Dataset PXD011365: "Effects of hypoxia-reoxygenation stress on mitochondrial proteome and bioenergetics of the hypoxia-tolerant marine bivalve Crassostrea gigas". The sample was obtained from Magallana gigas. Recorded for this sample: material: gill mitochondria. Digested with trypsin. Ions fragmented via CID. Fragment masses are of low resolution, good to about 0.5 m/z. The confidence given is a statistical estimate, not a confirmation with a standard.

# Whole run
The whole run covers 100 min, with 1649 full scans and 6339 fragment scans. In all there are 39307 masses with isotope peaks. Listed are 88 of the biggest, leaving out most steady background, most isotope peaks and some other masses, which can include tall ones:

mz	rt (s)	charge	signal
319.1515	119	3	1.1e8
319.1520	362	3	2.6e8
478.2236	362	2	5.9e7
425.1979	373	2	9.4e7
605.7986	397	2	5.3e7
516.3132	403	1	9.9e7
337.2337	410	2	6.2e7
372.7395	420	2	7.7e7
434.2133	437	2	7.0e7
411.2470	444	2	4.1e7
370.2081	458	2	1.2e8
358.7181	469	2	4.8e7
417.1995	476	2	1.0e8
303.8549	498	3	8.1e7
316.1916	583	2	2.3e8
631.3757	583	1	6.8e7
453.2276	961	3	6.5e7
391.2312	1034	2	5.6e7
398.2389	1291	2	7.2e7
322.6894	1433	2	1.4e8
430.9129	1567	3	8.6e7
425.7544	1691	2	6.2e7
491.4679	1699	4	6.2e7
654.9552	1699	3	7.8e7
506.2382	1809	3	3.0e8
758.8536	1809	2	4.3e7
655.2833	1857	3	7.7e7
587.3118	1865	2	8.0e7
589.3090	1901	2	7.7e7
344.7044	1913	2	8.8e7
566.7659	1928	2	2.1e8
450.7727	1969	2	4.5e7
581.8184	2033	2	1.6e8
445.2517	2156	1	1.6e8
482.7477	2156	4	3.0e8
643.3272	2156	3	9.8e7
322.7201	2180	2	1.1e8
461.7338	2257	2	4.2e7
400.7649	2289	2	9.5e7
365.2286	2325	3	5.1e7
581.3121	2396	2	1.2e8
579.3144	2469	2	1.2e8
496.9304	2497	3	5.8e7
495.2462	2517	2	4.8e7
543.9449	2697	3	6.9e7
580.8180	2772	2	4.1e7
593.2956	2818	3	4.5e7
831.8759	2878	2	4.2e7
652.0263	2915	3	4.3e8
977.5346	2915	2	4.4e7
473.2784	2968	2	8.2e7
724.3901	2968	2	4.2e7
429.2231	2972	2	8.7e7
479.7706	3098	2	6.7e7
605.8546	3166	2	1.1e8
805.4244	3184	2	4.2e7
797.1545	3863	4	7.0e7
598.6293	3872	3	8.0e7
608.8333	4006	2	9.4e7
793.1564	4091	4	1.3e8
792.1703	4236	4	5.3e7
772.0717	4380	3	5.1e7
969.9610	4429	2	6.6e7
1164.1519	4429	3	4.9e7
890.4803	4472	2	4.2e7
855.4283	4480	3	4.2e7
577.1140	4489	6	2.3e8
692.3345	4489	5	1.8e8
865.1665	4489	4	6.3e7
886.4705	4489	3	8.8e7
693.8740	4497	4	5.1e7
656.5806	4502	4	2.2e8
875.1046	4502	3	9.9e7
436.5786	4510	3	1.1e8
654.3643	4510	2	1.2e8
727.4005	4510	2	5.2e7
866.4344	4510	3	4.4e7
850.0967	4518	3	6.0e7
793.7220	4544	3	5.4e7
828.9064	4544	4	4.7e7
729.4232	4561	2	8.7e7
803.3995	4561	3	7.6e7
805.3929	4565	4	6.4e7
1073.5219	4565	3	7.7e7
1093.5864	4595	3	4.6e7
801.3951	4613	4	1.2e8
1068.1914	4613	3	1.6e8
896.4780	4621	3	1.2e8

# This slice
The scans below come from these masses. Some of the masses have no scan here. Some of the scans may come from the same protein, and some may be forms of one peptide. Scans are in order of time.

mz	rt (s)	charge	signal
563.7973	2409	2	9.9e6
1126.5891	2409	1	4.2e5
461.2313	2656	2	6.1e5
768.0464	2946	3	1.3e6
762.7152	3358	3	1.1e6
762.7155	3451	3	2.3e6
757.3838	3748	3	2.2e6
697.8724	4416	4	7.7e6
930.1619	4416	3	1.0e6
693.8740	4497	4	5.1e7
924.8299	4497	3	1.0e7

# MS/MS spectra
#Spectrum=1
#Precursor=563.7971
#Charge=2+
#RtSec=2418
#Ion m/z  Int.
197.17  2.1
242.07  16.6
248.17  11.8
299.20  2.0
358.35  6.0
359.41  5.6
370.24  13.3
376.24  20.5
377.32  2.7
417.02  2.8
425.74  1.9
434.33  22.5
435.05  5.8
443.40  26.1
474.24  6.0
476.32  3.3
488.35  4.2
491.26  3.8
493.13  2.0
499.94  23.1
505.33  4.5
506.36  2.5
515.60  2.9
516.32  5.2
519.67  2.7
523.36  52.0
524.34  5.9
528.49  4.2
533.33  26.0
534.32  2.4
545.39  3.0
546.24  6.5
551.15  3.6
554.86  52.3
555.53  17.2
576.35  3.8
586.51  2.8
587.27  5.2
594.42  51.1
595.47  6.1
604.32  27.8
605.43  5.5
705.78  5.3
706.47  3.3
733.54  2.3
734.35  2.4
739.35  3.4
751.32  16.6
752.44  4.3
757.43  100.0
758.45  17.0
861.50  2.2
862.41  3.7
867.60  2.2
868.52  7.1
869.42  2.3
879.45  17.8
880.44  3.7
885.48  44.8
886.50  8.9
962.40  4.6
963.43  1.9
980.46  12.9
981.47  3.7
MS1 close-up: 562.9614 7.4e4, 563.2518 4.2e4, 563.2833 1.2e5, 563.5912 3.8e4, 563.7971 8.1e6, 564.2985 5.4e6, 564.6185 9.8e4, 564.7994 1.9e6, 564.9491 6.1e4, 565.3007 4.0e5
Peptide call: AGIQYAFQTK
Confidence: very strong
Peaks accounted for: 242.07 = b3 | 248.17 = y2 | 370.24 = b4 | 376.24 = y3 | 377.32 = y3 13C | 434.33 = y7-H2O(2+) | 443.40 = y7(2+) | 499.94 = y8(2+) | 516.32 = b5-NH3 | 523.36 = y4 | 524.34 = y4 13C | 533.33 = b5 | 534.32 = b5 13C | 554.86 = precursor-H2O(2+) | 587.27 = b6-NH3 | 594.42 = y5 | 595.47 = y5 13C | 604.32 = b6 | 605.43 = b6 13C | 734.35 = b7-NH3 | 739.35 = y6-H2O | 751.32 = b7 | 752.44 = b7 13C | 757.43 = y6 | 758.45 = y6 13C | 861.50 = b8-H2O | 862.41 = b8-NH3 | 868.52 = y7-NH3 | 869.42 = y7-NH3 13C | 879.45 = b8 | 880.44 = b8 13C | 885.48 = y7 | 886.50 = y7 13C | 962.40 = b9-H2O | 980.46 = b9

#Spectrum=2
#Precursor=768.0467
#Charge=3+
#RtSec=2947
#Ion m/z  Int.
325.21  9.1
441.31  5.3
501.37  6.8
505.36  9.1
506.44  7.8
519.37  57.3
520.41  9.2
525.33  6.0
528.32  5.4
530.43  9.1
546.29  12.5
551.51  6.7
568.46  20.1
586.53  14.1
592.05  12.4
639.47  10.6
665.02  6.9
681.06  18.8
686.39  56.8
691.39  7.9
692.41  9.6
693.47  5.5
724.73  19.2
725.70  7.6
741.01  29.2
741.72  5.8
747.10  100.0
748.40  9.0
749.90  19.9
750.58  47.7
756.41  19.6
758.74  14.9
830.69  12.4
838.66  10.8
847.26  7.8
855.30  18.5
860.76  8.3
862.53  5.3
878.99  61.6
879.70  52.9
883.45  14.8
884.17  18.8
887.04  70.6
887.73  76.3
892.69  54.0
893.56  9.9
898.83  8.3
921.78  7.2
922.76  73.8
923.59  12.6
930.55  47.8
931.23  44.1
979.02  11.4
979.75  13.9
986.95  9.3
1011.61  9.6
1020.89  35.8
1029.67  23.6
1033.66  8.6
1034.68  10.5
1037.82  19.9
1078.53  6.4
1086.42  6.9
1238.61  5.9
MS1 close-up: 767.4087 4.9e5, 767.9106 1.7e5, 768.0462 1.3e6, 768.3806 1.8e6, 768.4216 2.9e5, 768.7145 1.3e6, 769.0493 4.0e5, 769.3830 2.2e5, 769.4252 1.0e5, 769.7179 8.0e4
Peptide call: M[Oxidation]PTLSPPPQSLM[Oxidation]KPMDFPQK
Confidence: moderate
Other possibilities: M[Oxidation]PTLSPPPQSLMKPM[Oxidation]DFPQK - very weak
Too few site-determining ions to place the modification firmly.
Peaks accounted for, taking the likeliest candidate: 441.31 = b4-H2O | 501.37 = y4-H2O | 519.37 = y4 | 520.41 = y4 13C | 528.32 = b5-H2O | 546.29 = b5 | 586.53 = y15(3+) | 748.40 = y6-NH3 | 830.69 = y14(2+) | 862.53 = y7 | 878.99 = y15(2+) | 883.45 = b16-H2O(2+) | 892.69 = b16(2+) | 922.76 = y16(2+) | 979.02 = y17(2+) | 1029.67 = y18(2+)

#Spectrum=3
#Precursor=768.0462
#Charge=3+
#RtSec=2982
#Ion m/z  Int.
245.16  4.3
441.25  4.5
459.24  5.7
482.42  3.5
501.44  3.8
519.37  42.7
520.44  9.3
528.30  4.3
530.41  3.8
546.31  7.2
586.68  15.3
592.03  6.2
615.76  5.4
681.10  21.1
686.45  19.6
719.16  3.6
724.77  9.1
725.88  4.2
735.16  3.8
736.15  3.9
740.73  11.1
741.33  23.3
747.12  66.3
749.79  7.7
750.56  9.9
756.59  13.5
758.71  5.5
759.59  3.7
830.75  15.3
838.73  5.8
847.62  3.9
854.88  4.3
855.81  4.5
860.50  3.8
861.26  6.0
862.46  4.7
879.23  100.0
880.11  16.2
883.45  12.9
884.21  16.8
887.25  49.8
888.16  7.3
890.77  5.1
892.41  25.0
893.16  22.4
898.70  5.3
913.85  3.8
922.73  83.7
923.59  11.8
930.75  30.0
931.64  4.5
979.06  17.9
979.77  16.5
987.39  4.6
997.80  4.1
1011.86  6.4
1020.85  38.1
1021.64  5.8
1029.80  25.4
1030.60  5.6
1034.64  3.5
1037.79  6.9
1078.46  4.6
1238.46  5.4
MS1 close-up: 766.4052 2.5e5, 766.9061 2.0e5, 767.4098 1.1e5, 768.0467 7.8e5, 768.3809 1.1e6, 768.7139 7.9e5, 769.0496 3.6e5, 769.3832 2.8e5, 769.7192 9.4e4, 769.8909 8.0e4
Peptide call: M[Oxidation]PTLSPPPQSLM[Oxidation]KPMDFPQK
Confidence: moderate
Other possibilities: M[Oxidation]PTLSPPPQSLMKPM[Oxidation]DFPQK - very weak
Too few site-determining ions to place the modification firmly.
Peaks accounted for, taking the likeliest candidate: 245.16 = b2 | 441.25 = b4-H2O | 459.24 = b4 | 519.37 = y4 | 520.44 = y4 13C | 528.30 = b5-H2O | 546.31 = b5 | 586.68 = y15(3+) | 724.77 = y12-H2O(2+) or y12-NH3(2+) | 830.75 = y14(2+) | 879.23 = y15(2+) | 883.45 = b16-H2O(2+) | 892.41 = b16(2+) | 922.73 = y16(2+) | 979.06 = y17(2+) | 1029.80 = y18(2+)

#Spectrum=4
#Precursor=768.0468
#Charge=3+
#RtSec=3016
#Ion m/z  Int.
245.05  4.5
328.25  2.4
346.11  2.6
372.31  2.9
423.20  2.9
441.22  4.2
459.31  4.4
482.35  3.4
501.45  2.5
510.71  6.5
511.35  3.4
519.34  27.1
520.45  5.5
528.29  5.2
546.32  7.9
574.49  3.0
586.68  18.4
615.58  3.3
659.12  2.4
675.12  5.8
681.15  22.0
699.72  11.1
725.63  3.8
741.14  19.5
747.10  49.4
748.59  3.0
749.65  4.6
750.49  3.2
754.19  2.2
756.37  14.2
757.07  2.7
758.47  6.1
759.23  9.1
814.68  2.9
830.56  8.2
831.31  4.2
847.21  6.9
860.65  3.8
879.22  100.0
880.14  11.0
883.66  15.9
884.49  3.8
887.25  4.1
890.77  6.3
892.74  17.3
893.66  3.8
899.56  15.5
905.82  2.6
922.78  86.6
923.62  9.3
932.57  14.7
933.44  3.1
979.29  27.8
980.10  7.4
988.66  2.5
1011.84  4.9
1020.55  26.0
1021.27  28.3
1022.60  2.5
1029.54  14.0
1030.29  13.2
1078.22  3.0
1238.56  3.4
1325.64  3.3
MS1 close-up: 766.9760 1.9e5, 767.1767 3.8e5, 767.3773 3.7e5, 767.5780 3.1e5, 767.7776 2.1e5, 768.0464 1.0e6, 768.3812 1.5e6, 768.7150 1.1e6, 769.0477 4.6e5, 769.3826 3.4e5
Peptide call: M[Oxidation]PTLSPPPQSLM[Oxidation]KPMDFPQK
Confidence: weak
Other possibilities: M[Oxidation]PTLSPPPQSLMKPM[Oxidation]DFPQK - very weak
Too few site-determining ions to place the modification firmly.
Peaks accounted for, taking the likeliest candidate: 245.05 = b2 | 346.11 = b3 | 372.31 = y3 | 441.22 = b4-H2O | 459.31 = b4 | 519.34 = y4 | 520.45 = y4 13C | 528.29 = b5-H2O | 546.32 = b5 | 586.68 = y15(3+) | 830.56 = y14(2+) | 879.22 = y15(2+) | 883.66 = b16-H2O(2+) | 892.74 = b16(2+) | 922.78 = y16(2+) | 979.29 = y17(2+) | 1020.55 = y18-H2O(2+) | 1029.54 = y18(2+) | 1078.22 = y19(2+)

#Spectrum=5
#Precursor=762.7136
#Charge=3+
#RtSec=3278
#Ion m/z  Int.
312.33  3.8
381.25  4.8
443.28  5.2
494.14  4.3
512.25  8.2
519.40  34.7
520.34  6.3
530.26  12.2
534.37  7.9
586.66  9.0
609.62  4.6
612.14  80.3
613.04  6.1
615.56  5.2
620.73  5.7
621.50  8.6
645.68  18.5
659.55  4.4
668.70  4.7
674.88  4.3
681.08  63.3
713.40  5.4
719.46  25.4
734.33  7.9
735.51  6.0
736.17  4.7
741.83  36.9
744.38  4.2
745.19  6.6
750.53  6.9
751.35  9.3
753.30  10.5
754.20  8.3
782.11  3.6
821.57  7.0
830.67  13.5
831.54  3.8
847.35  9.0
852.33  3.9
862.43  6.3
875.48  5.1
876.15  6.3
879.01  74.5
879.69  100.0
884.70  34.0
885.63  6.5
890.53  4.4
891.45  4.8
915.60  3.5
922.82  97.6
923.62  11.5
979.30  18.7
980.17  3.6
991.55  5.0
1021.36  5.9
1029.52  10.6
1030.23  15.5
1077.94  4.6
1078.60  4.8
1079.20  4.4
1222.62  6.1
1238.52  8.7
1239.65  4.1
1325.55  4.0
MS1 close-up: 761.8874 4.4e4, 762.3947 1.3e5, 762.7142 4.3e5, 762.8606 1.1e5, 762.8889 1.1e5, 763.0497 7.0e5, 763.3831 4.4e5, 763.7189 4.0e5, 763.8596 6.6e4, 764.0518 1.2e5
Peptide call: MPTLSPPPQSLM[Oxidation]KPMDFPQK
Confidence: strong
Other possibilities: MPTLSPPPQSLMKPM[Oxidation]DFPQK - very weak
Too few site-determining ions to place the modification firmly.
Peaks accounted for, taking the likeliest candidate: 443.28 = b4 | 512.25 = b5-H2O | 519.40 = y4 | 520.34 = y4 13C | 530.26 = b5 | 586.66 = y15(3+) | 719.46 = y19(3+) | 782.11 = y13(2+) | 830.67 = y14(2+) | 862.43 = y7 | 879.01 = y15(2+) | 884.70 = b16(2+) | 922.82 = y16(2+) | 979.30 = y17(2+) | 1029.52 = y18(2+)

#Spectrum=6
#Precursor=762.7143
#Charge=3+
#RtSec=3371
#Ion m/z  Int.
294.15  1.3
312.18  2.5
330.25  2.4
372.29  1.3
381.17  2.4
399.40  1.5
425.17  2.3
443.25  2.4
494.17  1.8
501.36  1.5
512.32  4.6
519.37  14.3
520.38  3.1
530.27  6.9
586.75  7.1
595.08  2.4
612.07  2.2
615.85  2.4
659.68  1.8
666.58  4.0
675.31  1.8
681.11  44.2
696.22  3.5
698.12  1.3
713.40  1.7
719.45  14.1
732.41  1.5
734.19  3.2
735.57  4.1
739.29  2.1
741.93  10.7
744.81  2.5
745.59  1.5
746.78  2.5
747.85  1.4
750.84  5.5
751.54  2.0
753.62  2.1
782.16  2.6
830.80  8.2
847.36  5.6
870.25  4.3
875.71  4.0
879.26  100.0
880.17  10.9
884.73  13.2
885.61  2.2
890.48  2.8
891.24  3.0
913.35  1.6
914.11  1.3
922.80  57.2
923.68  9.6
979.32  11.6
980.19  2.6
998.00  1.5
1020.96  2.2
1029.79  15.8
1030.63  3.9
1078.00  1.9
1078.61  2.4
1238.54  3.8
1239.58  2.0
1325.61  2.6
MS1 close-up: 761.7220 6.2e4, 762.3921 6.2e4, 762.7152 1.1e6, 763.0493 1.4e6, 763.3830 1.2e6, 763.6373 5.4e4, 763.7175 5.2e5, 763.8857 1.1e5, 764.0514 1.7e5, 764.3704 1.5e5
Same precursor as scan 5, but 2 min later. The peaks in common include scan 5's y4, y13(2+), y14(2+), y15(2+), y16(2+), y17(2+), y18(2+) and y19(3+).
Peptide call: MPTLSPPPQSLM[Oxidation]KPMDFPQK
Confidence: moderate
Other possibilities: MPTLSPPPQSLMKPM[Oxidation]DFPQK - very weak
Too few site-determining ions to place the modification firmly.
Peaks accounted for, taking the likeliest candidate: 312.18 = b3-H2O | 330.25 = b3 | 425.17 = b4-H2O | 443.25 = b4 | 512.32 = b5-H2O | 519.37 = y4 | 520.38 = y4 13C | 530.27 = b5 | 681.11 = y18-H2O(3+) or y18-NH3(3+) | 719.45 = y19(3+) | 782.16 = y13(2+) | 830.80 = y14(2+) | 879.26 = y15(2+) | 884.73 = b16(2+) | 922.80 = y16(2+) | 979.32 = y17(2+) | 1029.79 = y18(2+)

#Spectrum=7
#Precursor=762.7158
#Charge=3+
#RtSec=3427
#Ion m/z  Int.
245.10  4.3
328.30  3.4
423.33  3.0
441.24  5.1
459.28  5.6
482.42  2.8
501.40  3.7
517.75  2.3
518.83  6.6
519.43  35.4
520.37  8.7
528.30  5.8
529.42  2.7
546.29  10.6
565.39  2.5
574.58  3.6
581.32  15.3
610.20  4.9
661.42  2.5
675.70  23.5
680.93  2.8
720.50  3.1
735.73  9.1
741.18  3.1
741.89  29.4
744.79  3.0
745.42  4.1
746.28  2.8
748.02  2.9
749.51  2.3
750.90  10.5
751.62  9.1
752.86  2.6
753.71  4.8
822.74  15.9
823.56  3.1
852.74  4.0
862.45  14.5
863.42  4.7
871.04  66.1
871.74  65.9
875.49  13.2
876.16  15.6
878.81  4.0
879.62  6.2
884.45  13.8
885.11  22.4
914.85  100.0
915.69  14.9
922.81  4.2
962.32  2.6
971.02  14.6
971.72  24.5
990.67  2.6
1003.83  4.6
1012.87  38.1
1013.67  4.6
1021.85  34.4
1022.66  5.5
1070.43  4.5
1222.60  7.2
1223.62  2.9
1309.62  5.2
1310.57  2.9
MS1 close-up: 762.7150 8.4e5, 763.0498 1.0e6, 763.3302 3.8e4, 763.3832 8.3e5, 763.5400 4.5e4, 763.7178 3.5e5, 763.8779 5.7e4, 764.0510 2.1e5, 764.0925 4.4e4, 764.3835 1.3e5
The same precursor as scan 5, but 2 min later. A modification may sit on another residue here, which would move the fragments between the two sites. The peaks in common include that scan's b16(2+), y4 and y7.
Peptide call: M[Oxidation]PTLSPPPQSLMKPMDFPQK
Confidence: very strong
Peaks accounted for: 245.10 = b2 | 459.28 = b4 | 501.40 = y4-H2O | 519.43 = y4 | 520.37 = y4 13C | 528.30 = b5-H2O | 529.42 = b5-H2O 13C | 546.29 = b5 | 581.32 = y15(3+) | 661.42 = y11(2+) | 822.74 = y14(2+) | 862.45 = y7 | 863.42 = y7 13C | 871.04 = y15(2+) | 875.49 = b16-H2O(2+) | 884.45 = b16(2+) | 914.85 = y16(2+) | 971.02 = y17(2+) | 990.67 = y8 | 1021.85 = y18(2+)

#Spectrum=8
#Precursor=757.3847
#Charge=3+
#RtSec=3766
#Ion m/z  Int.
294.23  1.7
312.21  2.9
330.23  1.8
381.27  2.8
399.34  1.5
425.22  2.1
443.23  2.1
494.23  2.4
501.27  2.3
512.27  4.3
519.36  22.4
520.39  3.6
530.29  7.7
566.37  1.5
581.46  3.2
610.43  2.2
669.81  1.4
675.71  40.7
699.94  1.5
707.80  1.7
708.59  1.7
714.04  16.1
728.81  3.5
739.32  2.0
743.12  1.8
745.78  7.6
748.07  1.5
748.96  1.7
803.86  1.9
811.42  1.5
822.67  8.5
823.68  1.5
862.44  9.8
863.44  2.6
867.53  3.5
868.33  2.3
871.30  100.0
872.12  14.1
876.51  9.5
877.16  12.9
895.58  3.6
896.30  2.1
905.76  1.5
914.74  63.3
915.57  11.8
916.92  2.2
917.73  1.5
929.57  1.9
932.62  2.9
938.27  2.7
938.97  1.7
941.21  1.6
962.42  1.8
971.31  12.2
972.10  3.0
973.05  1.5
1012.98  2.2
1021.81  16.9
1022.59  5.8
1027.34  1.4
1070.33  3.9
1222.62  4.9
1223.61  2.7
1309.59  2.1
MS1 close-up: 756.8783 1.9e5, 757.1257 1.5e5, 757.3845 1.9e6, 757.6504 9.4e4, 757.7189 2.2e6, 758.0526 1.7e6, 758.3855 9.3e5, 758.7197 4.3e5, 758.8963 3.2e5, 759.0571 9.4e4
Compared with scan 5, the neutral mass is about 15.99 Da lighter. Shared peaks include scan 5's b4, b5, y4 and y7. Shifted by that mass, divided by the ion's charge: that scan's b16(2+) to 876.51, y14(2+) to 822.67, y15(2+) to 871.30, y16(2+) to 914.74, y17(2+) to 971.31.
Peptide call: MPTLSPPPQSLMKPMDFPQK
Confidence: strong
Peaks accounted for: 312.21 = b3-H2O | 425.22 = b4-H2O | 443.23 = b4 | 501.27 = y4-H2O | 512.27 = b5-H2O | 519.36 = y4 | 520.39 = y4 13C | 530.29 = b5 | 714.04 = y19(3+) | 822.67 = y14(2+) | 862.44 = y7 | 863.44 = y7 13C | 867.53 = b16-H2O(2+) | 871.30 = y15(2+) | 876.51 = b16(2+) | 914.74 = y16(2+) | 932.62 = b9-NH3 | 971.31 = y17(2+) | 1021.81 = y18(2+) | 1070.33 = y19(2+)

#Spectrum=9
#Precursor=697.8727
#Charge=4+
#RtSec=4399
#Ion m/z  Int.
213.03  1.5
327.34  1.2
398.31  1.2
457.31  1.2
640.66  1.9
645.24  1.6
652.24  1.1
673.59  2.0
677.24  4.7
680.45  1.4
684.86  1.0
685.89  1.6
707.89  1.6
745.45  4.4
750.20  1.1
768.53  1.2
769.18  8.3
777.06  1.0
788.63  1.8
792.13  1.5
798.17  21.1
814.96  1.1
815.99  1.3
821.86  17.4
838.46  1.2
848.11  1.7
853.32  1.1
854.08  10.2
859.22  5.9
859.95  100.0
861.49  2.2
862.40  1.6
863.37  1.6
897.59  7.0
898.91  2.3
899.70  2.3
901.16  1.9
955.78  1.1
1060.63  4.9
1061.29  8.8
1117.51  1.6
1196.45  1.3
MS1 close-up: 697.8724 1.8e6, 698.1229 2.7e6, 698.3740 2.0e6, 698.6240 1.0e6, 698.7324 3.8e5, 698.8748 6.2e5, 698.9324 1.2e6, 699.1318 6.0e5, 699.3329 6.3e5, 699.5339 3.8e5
Peptide call: VLNASALPLLGHLHPEFTQIM[Oxidation]DEVK
Confidence: very strong
Peaks accounted for: 677.24 = y11(2+) | 769.18 = y20(3+) | 798.17 = y21(3+) | 821.86 = y22(3+) | 898.91 = y15(2+) | 1060.63 = y18(2+)

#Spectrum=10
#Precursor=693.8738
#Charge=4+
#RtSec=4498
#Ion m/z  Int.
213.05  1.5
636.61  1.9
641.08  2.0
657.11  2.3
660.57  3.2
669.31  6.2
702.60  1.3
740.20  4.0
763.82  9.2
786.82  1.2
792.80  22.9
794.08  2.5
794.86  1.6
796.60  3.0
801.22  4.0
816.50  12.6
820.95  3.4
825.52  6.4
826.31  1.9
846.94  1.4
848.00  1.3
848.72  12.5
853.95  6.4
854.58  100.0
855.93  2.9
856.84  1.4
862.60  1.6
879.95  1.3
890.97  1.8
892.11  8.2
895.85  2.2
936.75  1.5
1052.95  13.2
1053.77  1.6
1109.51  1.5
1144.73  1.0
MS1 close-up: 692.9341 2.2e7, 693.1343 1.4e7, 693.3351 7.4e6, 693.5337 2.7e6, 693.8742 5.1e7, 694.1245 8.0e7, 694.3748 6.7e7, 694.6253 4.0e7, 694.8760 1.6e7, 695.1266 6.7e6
Against scan 9, the neutral mass is about 16.00 Da lighter. Moved by the same mass, divided by the ion's charge: that scan's y18(2+) to 1052.95, y20(3+) to 763.82, y21(3+) to 792.80, y22(3+) to 816.50.
Peptide call: VLNASALPLLGHLHPEFTQIMDEVK
Confidence: strong
Peaks accounted for: 669.31 = b7 | 763.82 = y20(3+) | 792.80 = y21(3+) | 794.08 = y13(2+) | 816.50 = y22(3+) | 854.58 = y23(3+) | 892.11 = y24(3+) | 1052.95 = y18(2+)

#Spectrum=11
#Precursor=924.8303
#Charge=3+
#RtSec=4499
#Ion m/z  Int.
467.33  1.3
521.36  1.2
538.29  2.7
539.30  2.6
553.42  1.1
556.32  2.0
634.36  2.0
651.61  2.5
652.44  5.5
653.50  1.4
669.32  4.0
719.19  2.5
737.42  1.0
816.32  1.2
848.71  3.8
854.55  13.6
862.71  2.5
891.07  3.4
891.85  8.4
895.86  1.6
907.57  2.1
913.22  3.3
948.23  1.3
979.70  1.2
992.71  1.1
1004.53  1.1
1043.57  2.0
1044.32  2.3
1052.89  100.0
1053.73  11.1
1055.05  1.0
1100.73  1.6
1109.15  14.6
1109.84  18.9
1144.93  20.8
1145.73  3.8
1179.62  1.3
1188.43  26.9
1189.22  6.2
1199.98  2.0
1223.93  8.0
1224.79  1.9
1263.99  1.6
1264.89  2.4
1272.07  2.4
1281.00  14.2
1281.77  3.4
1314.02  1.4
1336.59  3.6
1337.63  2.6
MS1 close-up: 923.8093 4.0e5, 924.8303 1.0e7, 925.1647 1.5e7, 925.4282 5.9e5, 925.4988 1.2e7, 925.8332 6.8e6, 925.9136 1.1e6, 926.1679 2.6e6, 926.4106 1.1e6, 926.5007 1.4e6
Same neutral mass as scan 10, in a different charge state and at about the same time. Recurring here: that scan's b7, y18(2+) and y24(3+).
Peptide call: VLNASALPLLGHLHPEFTQIMDEVK
Confidence: very strong
Peaks accounted for: 538.29 = b6-H2O | 556.32 = b6 | 652.44 = b7-NH3 | 653.50 = b7-NH3 13C | 669.32 = b7 | 719.19 = b14(2+) | 891.07 = y15(2+) | 891.85 = y24(3+) | 1043.57 = y18-H2O(2+) | 1052.89 = y18(2+) | 1109.15 = y19(2+) | 1144.93 = y20(2+) | 1188.43 = y21(2+) | 1223.93 = y22(2+) | 1281.00 = y23(2+) | 1336.59 = y11 | 1337.63 = y11 13C

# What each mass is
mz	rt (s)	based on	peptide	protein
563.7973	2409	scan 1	AGIQYAFQTK	Alanine--glyoxylate aminotransferase (A0A8W8JU58)
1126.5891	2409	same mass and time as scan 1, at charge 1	AGIQYAFQTK	Alanine--glyoxylate aminotransferase (A0A8W8JU58)
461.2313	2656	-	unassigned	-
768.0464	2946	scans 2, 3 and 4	M[Oxidation]PTLSPPPQSLM[Oxidation]KPMDFPQK (site uncertain)	Alanine--glyoxylate aminotransferase (A0A8W8JU58)
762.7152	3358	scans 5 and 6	MPTLSPPPQSLM[Oxidation]KPMDFPQK (site uncertain)	Alanine--glyoxylate aminotransferase (A0A8W8JU58)
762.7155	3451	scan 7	M[Oxidation]PTLSPPPQSLMKPMDFPQK	Alanine--glyoxylate aminotransferase (A0A8W8JU58)
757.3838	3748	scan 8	MPTLSPPPQSLMKPMDFPQK	Alanine--glyoxylate aminotransferase (A0A8W8JU58)
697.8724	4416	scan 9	VLNASALPLLGHLHPEFTQIM[Oxidation]DEVK	Alanine--glyoxylate aminotransferase (A0A8W8JU58)
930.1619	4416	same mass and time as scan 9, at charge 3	VLNASALPLLGHLHPEFTQIM[Oxidation]DEVK	Alanine--glyoxylate aminotransferase (A0A8W8JU58)
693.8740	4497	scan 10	VLNASALPLLGHLHPEFTQIMDEVK	Alanine--glyoxylate aminotransferase (A0A8W8JU58)
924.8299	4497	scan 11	VLNASALPLLGHLHPEFTQIMDEVK	Alanine--glyoxylate aminotransferase (A0A8W8JU58)

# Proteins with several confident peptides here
- Scans 1, 2, 3, 4, 5, 6, 7, 8, 9, 10 and 11: 3 peptides of Alanine--glyoxylate aminotransferase (A0A8W8JU58, Magallana gigas). These scans cover residues 40-59 and 73-107 of its 431 residues.